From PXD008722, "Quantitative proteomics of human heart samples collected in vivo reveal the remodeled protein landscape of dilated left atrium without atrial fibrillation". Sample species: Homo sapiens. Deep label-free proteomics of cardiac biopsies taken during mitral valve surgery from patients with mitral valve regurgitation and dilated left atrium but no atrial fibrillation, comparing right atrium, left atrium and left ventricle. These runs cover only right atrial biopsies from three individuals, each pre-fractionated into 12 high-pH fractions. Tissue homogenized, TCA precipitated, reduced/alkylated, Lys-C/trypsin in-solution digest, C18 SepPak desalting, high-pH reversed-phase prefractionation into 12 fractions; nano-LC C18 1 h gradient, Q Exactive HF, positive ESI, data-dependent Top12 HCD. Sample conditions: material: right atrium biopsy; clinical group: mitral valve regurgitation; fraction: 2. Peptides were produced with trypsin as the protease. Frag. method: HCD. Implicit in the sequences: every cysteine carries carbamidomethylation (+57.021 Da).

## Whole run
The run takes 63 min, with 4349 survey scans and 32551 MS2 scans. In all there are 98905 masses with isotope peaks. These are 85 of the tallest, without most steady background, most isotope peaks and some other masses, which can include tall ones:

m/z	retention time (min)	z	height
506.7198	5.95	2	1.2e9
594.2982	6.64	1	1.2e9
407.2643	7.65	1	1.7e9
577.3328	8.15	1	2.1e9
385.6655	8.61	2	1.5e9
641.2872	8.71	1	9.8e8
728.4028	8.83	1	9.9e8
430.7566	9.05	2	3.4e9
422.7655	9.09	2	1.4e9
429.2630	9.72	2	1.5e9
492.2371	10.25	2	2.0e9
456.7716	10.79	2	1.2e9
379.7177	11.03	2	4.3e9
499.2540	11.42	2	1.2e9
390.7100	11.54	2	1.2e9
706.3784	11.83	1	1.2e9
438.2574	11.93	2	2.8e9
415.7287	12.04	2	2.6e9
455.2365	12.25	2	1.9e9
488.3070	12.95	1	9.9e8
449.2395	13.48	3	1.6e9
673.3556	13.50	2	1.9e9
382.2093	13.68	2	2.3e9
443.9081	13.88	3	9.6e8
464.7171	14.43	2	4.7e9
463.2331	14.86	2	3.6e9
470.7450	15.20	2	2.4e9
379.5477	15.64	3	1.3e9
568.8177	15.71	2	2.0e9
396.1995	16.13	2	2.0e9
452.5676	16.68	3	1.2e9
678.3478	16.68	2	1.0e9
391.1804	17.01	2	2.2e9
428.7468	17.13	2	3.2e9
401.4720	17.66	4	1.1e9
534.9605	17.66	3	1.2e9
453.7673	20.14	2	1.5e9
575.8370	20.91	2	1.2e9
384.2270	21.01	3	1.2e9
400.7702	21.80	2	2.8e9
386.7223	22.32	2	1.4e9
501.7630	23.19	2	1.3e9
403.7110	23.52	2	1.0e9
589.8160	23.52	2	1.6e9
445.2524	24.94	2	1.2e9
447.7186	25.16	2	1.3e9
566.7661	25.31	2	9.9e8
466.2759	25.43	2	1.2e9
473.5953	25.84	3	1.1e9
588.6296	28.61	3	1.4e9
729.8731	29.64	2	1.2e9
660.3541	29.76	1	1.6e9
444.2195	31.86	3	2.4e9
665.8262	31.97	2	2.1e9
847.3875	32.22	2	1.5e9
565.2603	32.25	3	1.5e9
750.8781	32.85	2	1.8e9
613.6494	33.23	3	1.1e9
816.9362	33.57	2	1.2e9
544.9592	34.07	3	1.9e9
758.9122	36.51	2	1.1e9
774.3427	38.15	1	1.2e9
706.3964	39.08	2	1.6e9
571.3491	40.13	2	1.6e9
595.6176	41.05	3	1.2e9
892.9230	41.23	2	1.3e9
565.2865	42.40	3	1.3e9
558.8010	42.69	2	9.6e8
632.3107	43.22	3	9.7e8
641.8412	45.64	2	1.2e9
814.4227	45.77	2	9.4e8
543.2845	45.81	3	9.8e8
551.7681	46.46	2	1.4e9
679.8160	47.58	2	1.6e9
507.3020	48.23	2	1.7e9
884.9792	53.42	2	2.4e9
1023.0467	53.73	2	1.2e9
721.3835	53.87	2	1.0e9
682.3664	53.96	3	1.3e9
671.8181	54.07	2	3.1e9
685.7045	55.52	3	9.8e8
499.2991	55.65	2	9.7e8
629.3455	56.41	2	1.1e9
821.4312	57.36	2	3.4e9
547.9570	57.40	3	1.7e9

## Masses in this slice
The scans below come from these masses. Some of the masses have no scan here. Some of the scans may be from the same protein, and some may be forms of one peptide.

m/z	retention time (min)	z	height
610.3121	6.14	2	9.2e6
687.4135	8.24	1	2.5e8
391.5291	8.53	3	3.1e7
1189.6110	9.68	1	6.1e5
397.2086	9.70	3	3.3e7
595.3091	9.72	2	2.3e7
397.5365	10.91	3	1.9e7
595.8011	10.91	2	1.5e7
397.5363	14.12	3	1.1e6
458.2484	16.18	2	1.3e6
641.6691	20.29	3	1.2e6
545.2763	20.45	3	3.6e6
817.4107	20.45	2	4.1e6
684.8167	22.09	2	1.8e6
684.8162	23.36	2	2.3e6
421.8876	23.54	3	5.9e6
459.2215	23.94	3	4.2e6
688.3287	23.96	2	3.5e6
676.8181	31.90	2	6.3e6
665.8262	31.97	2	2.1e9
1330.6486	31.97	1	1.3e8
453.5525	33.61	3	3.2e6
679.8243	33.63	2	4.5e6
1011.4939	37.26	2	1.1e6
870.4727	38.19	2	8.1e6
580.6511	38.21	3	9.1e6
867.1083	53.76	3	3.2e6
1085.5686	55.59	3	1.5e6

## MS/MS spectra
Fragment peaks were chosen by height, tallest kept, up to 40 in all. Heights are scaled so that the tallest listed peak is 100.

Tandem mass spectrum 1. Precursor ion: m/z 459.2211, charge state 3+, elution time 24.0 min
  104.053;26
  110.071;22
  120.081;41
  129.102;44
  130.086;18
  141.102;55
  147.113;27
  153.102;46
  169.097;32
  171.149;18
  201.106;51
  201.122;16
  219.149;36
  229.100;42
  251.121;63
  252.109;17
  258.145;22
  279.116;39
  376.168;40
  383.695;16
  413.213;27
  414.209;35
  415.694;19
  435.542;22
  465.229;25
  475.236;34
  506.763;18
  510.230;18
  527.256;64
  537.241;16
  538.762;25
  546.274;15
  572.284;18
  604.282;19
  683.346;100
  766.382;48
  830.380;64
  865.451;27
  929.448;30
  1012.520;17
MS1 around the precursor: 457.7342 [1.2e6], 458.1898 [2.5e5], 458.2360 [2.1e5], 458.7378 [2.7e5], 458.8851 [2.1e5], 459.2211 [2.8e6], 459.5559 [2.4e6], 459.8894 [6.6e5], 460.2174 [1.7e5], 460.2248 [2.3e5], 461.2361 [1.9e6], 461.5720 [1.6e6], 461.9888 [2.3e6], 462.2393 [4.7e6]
Shortlist:
  APMFVM(ox)GVNHEK, confident
Matched peaks: 104.053 is immonium M | 110.071 is immonium H | 120.081 is immonium F | 129.102 is y1-H2O | 130.086 is y1-NH3 | 141.102 is a2 | 147.113 is y1 | 169.097 is b2 | 201.106 is internal PM-CO | 229.100 is internal PM | 251.121 is internal MF-CO | 252.109 is internal NH | 258.145 is y2-H2O | 279.116 is internal MF | 376.168 is internal PMF | 383.695 is y7-CH4SO²⁺ | 413.213 is y3 | 415.694 is y7²⁺ | 435.542 is y11³⁺ | 465.229 is y8²⁺ | 475.236 is internal PMFV | 506.763 is y9-CH4SO²⁺ | 510.230 is y4-NH3 | 527.256 is y4 | 538.762 is y9²⁺ | 546.274 is b5 | 572.284 is y10-CH4SO²⁺ | 604.282 is y10²⁺ | 683.346 is y6 | 766.382 is y7-CH4SO | 830.380 is y7 | 865.451 is y8-CH4SO | 929.448 is y8 | 1012.520 is y9-CH4SO

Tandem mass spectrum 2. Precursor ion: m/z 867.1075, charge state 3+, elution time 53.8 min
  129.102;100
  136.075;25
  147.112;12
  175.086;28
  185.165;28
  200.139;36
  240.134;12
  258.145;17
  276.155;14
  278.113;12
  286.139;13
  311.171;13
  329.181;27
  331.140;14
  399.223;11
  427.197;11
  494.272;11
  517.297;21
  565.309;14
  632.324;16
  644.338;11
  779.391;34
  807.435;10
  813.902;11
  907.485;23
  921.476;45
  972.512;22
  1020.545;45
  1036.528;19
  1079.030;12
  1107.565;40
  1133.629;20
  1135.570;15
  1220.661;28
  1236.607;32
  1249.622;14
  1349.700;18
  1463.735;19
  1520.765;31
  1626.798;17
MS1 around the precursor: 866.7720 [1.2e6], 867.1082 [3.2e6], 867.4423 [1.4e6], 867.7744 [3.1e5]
Shortlist: not identified

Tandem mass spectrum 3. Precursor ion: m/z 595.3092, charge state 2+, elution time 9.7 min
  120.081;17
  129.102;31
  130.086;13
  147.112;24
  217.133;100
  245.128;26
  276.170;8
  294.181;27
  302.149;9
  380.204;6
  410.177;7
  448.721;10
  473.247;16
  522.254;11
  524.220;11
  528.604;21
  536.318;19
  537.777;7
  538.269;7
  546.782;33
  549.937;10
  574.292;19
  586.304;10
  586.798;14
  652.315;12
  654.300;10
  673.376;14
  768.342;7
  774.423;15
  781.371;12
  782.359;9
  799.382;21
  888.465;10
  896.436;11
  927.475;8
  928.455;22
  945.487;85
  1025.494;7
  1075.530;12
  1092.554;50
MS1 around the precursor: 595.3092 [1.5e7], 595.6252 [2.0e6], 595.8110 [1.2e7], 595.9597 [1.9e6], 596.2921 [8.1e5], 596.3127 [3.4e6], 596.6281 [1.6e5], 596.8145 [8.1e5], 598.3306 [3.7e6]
Shortlist:
  PFGNTHNKFK, confident
Matched peaks: 120.081 is immonium F | 129.102 is y1-H2O | 130.086 is y1-NH3 | 147.112 is y1 | 217.133 is a2 | 245.128 is b2 | 276.170 is y2-H2O | 294.181 is y2 | 302.149 is b3 | 380.204 is internal HNK | 410.177 is internal GNTH | 448.721 is b8²⁺ | 473.247 is y8²⁺ | 522.254 is b9²⁺ | 536.318 is y4 | 537.777 is y9-H2O²⁺ | 538.269 is y9-NH3²⁺ | 546.782 is y9²⁺ | 586.304 is precursor-H2O²⁺ | 586.798 is precursor-NH3²⁺ | 654.300 is b6 | 673.376 is y5 | 768.342 is b7 | 774.423 is y6 | 888.465 is y7 | 896.436 is b8 | 927.475 is y8-H2O | 928.455 is y8-NH3 | 945.487 is y8 | 1025.494 is b9-H2O | 1075.530 is y9-NH3 | 1092.554 is y9

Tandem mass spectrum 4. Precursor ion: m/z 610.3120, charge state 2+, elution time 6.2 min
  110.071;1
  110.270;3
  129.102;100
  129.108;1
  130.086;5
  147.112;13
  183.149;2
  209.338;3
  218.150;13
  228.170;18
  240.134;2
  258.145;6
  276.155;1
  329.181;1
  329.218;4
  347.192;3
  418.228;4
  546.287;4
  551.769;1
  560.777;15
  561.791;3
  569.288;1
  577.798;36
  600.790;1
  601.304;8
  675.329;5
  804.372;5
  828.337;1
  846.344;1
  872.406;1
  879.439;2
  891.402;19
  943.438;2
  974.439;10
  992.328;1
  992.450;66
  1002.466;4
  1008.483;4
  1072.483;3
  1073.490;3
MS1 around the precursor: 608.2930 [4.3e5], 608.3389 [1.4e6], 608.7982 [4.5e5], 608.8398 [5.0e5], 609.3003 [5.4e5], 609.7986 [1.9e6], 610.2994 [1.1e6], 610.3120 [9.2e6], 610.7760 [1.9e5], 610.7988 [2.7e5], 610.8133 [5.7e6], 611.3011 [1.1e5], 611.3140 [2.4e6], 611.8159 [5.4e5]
Shortlist:
  VKTSEEQAEAK, confident
Matched peaks: 129.102 is y1-H2O | 130.086 is y1-NH3 | 147.112 is y1 | 218.150 is y2 | 228.170 is b2 | 329.181 is y3-H2O | 329.218 is b3 | 347.192 is y3 | 418.228 is y4 | 546.287 is y5 | 551.769 is y10-H2O²⁺ | 560.777 is y10²⁺ | 601.304 is precursor-H2O²⁺ | 675.329 is y6 | 804.372 is y7 | 891.402 is y8 | 974.439 is y9-H2O | 992.450 is y9 | 1002.466 is b9

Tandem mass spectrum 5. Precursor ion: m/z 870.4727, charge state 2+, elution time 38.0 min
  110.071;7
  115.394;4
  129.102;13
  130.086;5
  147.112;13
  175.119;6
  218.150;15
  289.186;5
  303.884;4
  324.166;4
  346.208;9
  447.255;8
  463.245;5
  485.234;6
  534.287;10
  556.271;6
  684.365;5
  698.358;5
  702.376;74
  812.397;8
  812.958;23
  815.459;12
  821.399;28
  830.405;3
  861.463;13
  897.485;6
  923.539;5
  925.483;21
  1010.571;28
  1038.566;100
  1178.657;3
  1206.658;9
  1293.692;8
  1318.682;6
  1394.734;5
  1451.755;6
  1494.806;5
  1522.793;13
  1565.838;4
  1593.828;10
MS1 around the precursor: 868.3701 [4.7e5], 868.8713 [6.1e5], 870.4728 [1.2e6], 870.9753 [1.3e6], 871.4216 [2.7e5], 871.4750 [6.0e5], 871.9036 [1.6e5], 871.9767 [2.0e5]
Shortlist:
  DGRGALQNIIPASTGAAK, confident
Matched peaks: 129.102 is y1-H2O | 130.086 is y1-NH3 | 147.112 is y1 | 218.150 is y2 | 289.186 is y3 | 346.208 is y4 | 447.255 is y5 | 463.245 is b9²⁺ | 485.234 is internal PASTGA | 534.287 is y6 | 684.365 is y8-H2O | 698.358 is b7 | 702.376 is y8 | 812.397 is b8 | 812.958 is y17²⁺ | 815.459 is y9 | 861.463 is precursor-H2O²⁺ | 897.485 is a9 | 925.483 is b9 | 1010.571 is a10 | 1038.566 is b10 | 1178.657 is a12 | 1206.658 is b12 | 1293.692 is b13 | 1394.734 is b14 | 1451.755 is b15 | 1494.806 is a16 | 1522.793 is b16 | 1565.838 is a17 | 1593.828 is b17

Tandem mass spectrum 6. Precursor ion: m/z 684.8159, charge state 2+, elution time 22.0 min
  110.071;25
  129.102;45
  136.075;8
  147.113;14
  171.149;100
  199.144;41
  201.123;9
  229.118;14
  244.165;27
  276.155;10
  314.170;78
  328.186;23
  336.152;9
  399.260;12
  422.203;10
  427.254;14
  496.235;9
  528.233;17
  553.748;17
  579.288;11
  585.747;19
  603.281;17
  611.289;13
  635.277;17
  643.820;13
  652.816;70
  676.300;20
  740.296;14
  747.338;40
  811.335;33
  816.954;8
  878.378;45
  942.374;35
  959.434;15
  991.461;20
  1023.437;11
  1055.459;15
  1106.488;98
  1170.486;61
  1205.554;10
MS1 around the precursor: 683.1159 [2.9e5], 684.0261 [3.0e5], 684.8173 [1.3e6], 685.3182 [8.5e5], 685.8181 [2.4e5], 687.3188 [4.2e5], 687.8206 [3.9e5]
Shortlist: not identified

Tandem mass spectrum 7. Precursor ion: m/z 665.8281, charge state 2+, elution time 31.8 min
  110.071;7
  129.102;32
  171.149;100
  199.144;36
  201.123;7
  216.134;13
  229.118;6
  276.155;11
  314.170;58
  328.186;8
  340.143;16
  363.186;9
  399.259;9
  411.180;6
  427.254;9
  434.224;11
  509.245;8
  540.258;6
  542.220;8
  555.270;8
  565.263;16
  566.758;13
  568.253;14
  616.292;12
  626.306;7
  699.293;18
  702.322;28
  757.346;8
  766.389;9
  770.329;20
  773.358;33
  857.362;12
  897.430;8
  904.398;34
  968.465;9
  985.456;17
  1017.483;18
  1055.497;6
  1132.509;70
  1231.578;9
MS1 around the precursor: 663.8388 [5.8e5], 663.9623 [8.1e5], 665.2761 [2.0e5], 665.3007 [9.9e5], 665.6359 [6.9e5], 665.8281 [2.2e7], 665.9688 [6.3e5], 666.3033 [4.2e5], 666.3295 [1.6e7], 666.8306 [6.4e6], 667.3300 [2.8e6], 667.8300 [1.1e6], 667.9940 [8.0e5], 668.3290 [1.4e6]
Shortlist:
  VVDLMAHMASKE, confident
Matched peaks: 110.071 is immonium H | 171.149 is a2 | 199.144 is b2 | 201.123 is internal DL-CO | 216.134 is internal SK | 229.118 is internal DL | 276.155 is y2 | 314.170 is b3 | 328.186 is internal VDL | 340.143 is internal MAH | 363.186 is y3 | 399.259 is a4 | 411.180 is internal AHMA | 427.254 is b4 | 434.224 is y4 | 509.245 is y9²⁺ | 565.263 is y5 | 566.758 is y10²⁺ | 616.292 is y11²⁺ | 702.322 is y6 | 766.389 is b7 | 773.358 is y7 | 897.430 is b8 | 904.398 is y8 | 968.465 is b9 | 1017.483 is y9 | 1055.497 is b10 | 1132.509 is y10 | 1231.578 is y11

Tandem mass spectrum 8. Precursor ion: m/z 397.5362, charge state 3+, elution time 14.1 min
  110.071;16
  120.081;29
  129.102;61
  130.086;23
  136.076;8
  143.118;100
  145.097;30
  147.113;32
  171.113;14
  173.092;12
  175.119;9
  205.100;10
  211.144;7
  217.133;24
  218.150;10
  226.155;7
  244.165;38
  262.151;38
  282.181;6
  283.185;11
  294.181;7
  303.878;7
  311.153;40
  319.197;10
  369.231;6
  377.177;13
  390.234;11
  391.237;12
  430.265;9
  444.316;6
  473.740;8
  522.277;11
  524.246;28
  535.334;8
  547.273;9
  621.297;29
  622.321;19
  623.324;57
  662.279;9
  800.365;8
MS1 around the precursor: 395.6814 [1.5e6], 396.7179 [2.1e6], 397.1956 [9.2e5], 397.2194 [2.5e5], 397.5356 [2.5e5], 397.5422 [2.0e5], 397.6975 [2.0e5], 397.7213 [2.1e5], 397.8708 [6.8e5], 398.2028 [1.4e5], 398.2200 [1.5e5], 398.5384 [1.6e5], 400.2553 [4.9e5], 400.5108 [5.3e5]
Shortlist:
  PFGN(deam)THNKFK, tentative
  PFGNTHN(deam)KFK, doubtful
Matched peaks (best match): 110.071 is immonium H | 120.081 is immonium F | 129.102 is y1-H2O | 130.086 is y1-NH3 | 147.113 is y1 | 217.133 is a2 | 294.181 is y2 | 473.740 is y8²⁺ | 547.273 is y9²⁺

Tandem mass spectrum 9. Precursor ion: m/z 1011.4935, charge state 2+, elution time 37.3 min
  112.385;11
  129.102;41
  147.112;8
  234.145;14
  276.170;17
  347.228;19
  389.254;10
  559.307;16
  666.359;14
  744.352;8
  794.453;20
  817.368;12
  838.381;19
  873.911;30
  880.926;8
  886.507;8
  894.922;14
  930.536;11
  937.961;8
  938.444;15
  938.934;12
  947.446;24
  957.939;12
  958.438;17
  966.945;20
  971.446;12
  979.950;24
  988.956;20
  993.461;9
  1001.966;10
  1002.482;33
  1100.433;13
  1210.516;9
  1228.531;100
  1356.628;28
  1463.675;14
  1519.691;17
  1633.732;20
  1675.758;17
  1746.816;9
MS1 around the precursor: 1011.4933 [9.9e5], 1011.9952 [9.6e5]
Shortlist:
  FKLNYKPEEEYPDLSK with a sodium ion in place of a proton (+21.982 Da); the site is not settled, fairly confident
Matched peaks: 129.102 is y1-H2O | 147.112 is y1 | 234.145 is y2 | 276.170 is b2 | 347.228 is y3 | 389.254 is b3 | 559.307 is y5 | 666.359 is b5 | 794.453 is b6 | 817.368 is y13²⁺ | 838.381 is b13²⁺ | 873.911 is y14²⁺ | 894.922 is b14²⁺ | 937.961 is y15²⁺ | 938.444 is b15²⁺ | 1002.482 is precursor-H2O²⁺ | 1210.516 is y10-H2O | 1228.531 is y10 | 1356.628 is y11 | 1463.675 is b11 | 1519.691 is y12 | 1633.732 is y13 | 1675.758 is b13 | 1746.816 is y14

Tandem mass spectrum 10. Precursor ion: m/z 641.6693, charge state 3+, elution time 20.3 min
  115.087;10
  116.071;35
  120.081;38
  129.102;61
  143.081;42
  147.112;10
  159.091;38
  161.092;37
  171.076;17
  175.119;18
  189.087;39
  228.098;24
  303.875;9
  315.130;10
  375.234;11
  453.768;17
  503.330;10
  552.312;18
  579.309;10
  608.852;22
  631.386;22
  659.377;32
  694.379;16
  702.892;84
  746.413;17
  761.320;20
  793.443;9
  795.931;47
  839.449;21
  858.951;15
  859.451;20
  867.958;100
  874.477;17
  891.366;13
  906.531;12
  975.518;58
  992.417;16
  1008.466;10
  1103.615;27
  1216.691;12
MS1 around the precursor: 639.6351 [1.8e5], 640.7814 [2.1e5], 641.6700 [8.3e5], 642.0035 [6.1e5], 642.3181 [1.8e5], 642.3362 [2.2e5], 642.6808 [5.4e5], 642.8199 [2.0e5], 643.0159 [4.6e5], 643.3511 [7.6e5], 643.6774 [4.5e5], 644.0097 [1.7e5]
Shortlist:
  STGSWSTLKTQDQKTVR, confident
Matched peaks: 159.091 is immonium W | 161.092 is a2 | 171.076 is b2-H2O | 175.119 is y1 | 189.087 is b2 | 228.098 is b3-H2O | 315.130 is b4-H2O | 375.234 is y3 | 503.330 is y4 | 552.312 is y9²⁺ | 608.852 is y10²⁺ | 631.386 is y5 | 659.377 is y11²⁺ | 694.379 is y12-NH3²⁺ | 702.892 is y12²⁺ | 746.413 is y6 | 795.931 is y13²⁺ | 839.449 is y14²⁺ | 858.951 is y15-H2O²⁺ | 859.451 is y15-NH3²⁺ | 867.958 is y15²⁺ | 874.477 is y7 | 975.518 is y8 | 1103.615 is y9 | 1216.691 is y10

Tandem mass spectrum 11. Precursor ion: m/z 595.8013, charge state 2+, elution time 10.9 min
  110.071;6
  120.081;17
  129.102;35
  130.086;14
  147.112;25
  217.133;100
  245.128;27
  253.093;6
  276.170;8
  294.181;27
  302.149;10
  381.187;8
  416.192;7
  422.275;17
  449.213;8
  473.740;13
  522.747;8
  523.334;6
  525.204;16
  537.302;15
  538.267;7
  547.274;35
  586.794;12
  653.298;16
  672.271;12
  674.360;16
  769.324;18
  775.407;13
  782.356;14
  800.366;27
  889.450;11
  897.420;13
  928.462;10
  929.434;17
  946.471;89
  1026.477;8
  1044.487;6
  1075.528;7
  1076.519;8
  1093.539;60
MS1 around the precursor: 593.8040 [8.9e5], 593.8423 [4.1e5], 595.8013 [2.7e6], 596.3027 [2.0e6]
Compared with scan 3, this peptide measures about 0.98 Da heavier. Recurring here: scan 3's b2, b3, y1 and y2. Shifted by that mass, divided by the ion's charge: scan 3's b7 to 769.324, b8 to 897.420, b8²⁺ to 449.213, b9²⁺ to 522.747, y4 to 537.302.
Shortlist:
  PFGNTHN(deam)KFK, confident
Matched peaks: 110.071 is immonium H | 120.081 is immonium F | 129.102 is y1-H2O | 130.086 is y1-NH3 | 147.112 is y1 | 217.133 is a2 | 245.128 is b2 | 253.093 is internal HN(deam) | 276.170 is y2-H2O | 294.181 is y2 | 302.149 is b3 | 381.187 is internal HN(deam)K | 416.192 is b4 | 422.275 is y3 | 449.213 is b8²⁺ | 473.740 is y8²⁺ | 522.747 is b9²⁺ | 537.302 is y4 | 538.267 is y9-H2O²⁺ | 547.274 is y9²⁺ | 586.794 is precursor-H2O²⁺ | 674.360 is y5 | 769.324 is b7 | 775.407 is y6 | 889.450 is y7 | 897.420 is b8 | 928.462 is y8-H2O | 946.471 is y8 | 1026.477 is b9-H2O | 1044.487 is b9 | 1075.528 is y9-H2O | 1076.519 is y9-NH3 | 1093.539 is y9

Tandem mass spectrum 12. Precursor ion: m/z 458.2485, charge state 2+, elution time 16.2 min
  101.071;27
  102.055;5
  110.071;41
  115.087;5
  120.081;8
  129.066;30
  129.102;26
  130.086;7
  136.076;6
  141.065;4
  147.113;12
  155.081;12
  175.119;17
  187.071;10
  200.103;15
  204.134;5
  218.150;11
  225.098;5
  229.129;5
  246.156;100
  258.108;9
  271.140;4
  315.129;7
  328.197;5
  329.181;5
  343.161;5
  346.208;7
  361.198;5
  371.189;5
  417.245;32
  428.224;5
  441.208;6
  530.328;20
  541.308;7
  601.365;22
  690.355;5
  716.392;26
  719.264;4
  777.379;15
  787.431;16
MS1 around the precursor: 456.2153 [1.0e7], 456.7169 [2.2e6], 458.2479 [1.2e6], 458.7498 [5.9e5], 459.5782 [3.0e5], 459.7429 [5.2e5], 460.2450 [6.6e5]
Shortlist:
  GAADAIAQAK, confident
Matched peaks: 101.071 is a2 | 129.066 is b2 | 129.102 is y1-H2O | 130.086 is y1-NH3 | 147.113 is y1 | 187.071 is internal AD | 200.103 is b3 | 218.150 is y2 | 258.108 is internal AAD | 271.140 is internal AQA | 315.129 is b4 | 328.197 is y3-H2O | 329.181 is y3-NH3 | 346.208 is y3 | 371.189 is internal ADAI | 417.245 is y4 | 530.328 is y5 | 601.365 is y6 | 716.392 is y7 | 787.431 is y8

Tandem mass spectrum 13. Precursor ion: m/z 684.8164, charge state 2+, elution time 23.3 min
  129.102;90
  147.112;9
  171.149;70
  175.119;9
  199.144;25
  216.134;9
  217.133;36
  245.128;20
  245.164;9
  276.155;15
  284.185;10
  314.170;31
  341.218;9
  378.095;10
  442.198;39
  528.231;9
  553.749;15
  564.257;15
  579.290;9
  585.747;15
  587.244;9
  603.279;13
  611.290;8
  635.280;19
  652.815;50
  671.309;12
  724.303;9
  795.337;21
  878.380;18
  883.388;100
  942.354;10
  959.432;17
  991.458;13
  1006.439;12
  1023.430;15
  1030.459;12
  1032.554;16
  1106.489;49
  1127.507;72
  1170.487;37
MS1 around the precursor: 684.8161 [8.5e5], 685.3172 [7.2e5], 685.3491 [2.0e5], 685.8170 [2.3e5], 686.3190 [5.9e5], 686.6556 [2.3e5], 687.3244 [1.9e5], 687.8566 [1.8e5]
Shortlist: no confident match

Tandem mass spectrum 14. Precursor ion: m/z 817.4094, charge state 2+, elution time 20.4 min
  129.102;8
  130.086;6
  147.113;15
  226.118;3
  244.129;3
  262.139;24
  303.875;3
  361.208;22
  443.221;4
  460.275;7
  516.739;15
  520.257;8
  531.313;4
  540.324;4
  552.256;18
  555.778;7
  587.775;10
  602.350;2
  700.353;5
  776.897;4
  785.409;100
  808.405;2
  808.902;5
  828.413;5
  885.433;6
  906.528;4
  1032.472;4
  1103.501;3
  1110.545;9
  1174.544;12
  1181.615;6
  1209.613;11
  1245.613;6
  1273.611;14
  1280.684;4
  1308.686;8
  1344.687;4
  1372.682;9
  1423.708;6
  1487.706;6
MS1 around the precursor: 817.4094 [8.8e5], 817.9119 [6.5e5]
Shortlist:
  RAAQLCGAGM(ox)AAVVDK, confident
Matched peaks: 129.102 is y1-H2O | 130.086 is y1-NH3 | 147.113 is y1 | 244.129 is y2-H2O | 262.139 is y2 | 361.208 is y3 | 443.221 is b9²⁺ | 460.275 is y4 | 516.739 is b10²⁺ | 531.313 is y5 | 540.324 is b5 | 552.256 is b11²⁺ | 587.775 is b12²⁺ | 602.350 is y6 | 700.353 is b6 | 785.409 is precursor-CH4SO²⁺ | 808.405 is precursor-H2O²⁺ | 808.902 is precursor-NH3²⁺ | 828.413 is b8 | 885.433 is b9 | 1032.472 is b10 | 1103.501 is b11 | 1110.545 is b12-CH4SO | 1174.544 is b12 | 1209.613 is b13-CH4SO | 1245.613 is a13 | 1273.611 is b13 | 1308.686 is b14-CH4SO | 1344.687 is a14 | 1372.682 is b14 | 1423.708 is b15-CH4SO | 1487.706 is b15

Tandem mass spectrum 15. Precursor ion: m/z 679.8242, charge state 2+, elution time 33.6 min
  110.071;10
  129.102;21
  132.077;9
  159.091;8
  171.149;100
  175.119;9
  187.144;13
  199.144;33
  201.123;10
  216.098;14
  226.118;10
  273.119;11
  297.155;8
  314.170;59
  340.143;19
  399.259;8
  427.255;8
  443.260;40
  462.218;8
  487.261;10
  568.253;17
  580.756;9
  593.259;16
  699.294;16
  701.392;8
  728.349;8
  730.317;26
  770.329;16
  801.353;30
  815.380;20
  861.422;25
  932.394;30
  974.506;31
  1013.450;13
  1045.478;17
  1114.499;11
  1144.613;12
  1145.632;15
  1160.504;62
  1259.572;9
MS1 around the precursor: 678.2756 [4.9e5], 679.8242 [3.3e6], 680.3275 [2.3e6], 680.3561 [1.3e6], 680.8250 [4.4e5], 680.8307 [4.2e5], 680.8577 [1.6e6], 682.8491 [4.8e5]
Compared with scan 7, the neutral mass is about 27.99 Da heavier. Recurring here: that scan's b2, b3 and b4. Moved by the same mass: that scan's y4 to 462.218, y5 to 593.259, y6 to 730.317, y7 to 801.353, y8 to 932.394.
Shortlist:
  VVDLMAHMAS(fo)KE, fairly confident
Matched peaks: 110.071 is immonium H | 171.149 is a2 | 199.144 is b2 | 314.170 is b3 | 340.143 is internal MAH | 399.259 is a4 | 427.255 is b4 | 462.218 is y4 | 580.756 is y10²⁺ | 593.259 is y5 | 730.317 is y6 | 801.353 is y7 | 932.394 is y8 | 1045.478 is y9 | 1160.504 is y10 | 1259.572 is y11

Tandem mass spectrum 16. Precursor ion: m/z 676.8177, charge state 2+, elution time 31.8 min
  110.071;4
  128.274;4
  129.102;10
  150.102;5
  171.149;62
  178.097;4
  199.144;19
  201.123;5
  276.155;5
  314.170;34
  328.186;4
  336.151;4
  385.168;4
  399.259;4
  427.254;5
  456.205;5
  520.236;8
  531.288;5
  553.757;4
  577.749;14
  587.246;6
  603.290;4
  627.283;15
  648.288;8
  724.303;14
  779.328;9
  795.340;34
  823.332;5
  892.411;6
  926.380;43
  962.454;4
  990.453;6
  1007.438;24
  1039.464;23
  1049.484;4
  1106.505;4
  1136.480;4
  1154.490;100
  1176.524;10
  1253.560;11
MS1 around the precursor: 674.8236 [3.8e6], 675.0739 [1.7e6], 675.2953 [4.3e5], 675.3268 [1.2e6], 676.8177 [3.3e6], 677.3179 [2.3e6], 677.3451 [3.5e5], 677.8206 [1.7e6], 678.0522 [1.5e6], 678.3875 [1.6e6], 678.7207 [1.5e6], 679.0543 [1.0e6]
Shortlist: no peptide assigned

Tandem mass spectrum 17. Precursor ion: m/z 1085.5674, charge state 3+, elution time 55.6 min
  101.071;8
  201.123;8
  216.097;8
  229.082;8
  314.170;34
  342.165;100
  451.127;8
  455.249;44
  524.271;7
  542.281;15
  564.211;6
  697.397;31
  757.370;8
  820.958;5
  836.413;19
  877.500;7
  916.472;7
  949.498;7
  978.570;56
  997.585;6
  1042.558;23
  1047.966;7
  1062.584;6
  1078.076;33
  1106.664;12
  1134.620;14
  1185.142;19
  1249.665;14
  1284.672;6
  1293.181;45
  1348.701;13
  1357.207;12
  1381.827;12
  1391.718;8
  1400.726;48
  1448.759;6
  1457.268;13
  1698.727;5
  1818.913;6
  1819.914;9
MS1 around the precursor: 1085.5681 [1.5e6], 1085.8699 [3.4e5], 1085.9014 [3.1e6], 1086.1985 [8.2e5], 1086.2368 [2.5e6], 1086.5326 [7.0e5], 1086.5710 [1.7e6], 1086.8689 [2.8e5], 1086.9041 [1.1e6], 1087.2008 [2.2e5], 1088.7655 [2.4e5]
Shortlist:
  (ac)-ADILSQSETLASQDLSGDFKKPALPVSPAAR, confident
Matched peaks: 101.071 is immonium Q | 201.123 is internal LS | 216.097 is internal SQ | 229.082 is b2 | 314.170 is a3 | 342.165 is b3 | 455.249 is b4 | 524.271 is b5-H2O | 542.281 is b5 | 697.397 is y7 | 757.370 is b7 | 820.958 is y16²⁺ | 877.500 is y17²⁺ | 978.570 is y10 | 1042.558 is y20²⁺ | 1078.076 is y21²⁺ | 1106.664 is y11 | 1134.620 is y22²⁺ | 1185.142 is y23²⁺ | 1249.665 is y24²⁺ | 1284.672 is y25-NH3²⁺ | 1293.181 is y25²⁺ | 1348.701 is y26-NH3²⁺ | 1357.207 is y26²⁺ | 1381.827 is y13 | 1391.718 is y27-H2O²⁺ | 1400.726 is y27²⁺ | 1448.759 is y28-NH3²⁺ | 1457.268 is y28²⁺

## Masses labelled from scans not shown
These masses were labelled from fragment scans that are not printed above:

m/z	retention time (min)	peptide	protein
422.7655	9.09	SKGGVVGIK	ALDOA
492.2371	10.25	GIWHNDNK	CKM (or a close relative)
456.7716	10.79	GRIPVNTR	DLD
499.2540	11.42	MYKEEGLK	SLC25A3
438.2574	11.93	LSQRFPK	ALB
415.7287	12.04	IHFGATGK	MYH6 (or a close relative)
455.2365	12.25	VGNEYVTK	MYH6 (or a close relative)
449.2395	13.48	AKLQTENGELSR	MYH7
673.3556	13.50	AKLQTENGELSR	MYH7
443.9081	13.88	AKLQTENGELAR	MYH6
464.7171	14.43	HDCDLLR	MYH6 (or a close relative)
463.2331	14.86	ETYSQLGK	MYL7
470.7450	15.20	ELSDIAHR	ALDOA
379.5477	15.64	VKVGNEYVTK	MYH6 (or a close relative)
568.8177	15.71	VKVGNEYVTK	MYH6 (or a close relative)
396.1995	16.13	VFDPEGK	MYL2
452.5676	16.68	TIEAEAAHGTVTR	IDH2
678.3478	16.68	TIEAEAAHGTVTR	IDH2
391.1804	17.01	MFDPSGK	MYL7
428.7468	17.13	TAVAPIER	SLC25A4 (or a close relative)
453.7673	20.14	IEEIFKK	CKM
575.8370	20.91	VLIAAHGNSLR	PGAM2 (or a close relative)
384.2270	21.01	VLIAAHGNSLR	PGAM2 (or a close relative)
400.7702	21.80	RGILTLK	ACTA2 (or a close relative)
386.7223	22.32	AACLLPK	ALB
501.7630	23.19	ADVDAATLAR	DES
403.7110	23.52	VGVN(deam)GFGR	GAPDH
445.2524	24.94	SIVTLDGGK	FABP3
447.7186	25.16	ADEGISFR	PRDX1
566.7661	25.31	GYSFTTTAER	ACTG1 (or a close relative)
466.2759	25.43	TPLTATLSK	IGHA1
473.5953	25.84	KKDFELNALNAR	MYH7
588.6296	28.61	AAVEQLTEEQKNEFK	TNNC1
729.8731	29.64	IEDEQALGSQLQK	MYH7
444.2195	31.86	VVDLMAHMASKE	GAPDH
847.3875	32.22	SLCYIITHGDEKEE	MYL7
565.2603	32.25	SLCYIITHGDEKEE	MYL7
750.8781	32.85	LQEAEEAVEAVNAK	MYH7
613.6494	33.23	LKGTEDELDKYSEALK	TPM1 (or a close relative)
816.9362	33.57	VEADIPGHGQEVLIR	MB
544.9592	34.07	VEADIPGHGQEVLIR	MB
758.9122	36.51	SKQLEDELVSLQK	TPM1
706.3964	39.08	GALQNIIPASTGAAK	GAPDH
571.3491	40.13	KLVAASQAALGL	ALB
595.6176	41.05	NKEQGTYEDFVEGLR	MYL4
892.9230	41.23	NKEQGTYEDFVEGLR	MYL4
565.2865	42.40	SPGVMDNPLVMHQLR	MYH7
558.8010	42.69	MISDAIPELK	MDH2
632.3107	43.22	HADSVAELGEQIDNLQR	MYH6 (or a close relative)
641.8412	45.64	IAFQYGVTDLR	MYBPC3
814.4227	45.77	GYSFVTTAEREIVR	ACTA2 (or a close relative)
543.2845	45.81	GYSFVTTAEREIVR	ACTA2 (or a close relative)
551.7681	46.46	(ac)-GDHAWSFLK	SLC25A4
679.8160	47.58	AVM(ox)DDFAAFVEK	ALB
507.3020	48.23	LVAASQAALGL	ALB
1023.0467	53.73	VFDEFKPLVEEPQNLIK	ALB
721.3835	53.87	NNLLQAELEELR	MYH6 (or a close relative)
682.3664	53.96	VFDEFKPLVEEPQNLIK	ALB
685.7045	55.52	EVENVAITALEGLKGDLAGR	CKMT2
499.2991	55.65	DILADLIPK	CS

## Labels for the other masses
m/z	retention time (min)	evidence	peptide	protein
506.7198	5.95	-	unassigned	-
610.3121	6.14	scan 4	VKTSEEQAEAK	RABGGTA
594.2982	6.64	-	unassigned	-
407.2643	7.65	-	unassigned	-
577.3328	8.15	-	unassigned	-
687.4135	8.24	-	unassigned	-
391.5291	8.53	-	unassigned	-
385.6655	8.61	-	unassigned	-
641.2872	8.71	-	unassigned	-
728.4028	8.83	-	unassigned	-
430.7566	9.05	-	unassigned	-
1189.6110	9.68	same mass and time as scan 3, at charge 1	PFGNTHNKFK	CKM
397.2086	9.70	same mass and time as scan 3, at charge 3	PFGNTHNKFK	CKM
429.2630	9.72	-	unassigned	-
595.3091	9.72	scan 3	PFGNTHNKFK	CKM
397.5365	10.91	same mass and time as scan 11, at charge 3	PFGNTHN(deam)KFK	CKM
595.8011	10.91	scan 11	PFGNTHN(deam)KFK	CKM
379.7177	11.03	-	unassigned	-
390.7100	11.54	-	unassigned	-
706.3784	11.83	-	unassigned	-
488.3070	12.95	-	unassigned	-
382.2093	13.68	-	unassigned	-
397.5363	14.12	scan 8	PFGN(deam)THNKFK (only a guess)	CKM, if the peptide is right
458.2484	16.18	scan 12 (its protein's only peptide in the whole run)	GAADAIAQAK	DPYSL4 (rests on one peptide)
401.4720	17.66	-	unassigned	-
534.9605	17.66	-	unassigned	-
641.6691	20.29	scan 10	STGSWSTLKTQDQKTVR	CFB
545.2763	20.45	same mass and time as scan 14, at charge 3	RAAQLCGAGM(ox)AAVVDK	HK1
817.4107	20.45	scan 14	RAAQLCGAGM(ox)AAVVDK	HK1
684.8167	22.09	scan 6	unassigned	-
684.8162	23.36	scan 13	unassigned	-
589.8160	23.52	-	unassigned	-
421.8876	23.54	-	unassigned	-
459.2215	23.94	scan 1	APMFVM(ox)GVNHEK	GAPDH
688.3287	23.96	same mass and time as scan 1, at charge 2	APMFVM(ox)GVNHEK	GAPDH
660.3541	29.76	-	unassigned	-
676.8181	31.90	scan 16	unassigned	-
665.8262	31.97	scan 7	VVDLMAHMASKE	GAPDH
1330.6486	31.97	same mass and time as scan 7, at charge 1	VVDLMAHMASKE	GAPDH
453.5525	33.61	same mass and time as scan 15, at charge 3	VVDLMAHMAS(fo)KE	GAPDH
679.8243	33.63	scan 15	VVDLMAHMAS(fo)KE	GAPDH
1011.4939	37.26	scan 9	FKLNYKPEEEYPDLSK, carrying a sodium ion in place of a proton (+21.982 Da) at an undetermined site	CKM
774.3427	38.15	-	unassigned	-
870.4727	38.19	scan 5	DGRGALQNIIPASTGAAK	GAPDH
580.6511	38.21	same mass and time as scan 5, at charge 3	DGRGALQNIIPASTGAAK	GAPDH
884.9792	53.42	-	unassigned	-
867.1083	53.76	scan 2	unassigned	-
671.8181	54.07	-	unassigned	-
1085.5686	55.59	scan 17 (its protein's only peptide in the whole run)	(ac)-ADILSQSETLASQDLSGDFKKPALPVSPAAR	SLC4A1AP (rests on one peptide)
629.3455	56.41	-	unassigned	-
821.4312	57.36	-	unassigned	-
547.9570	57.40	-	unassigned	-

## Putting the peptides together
- Scans 1, 5, 7 and 15: 3 peptides of Glyceraldehyde-3-phosphate dehydrogenase (GAPDH, P04406). These scans cover residues 128-139, 198-215 and 324-335 of its 335 residues.
- Scans 3, 9 and 11: 2 peptides of Creatine kinase M-type (CKM, P06732). These scans cover residues 2-25 of its 381 residues. Scan 8 may belong here too.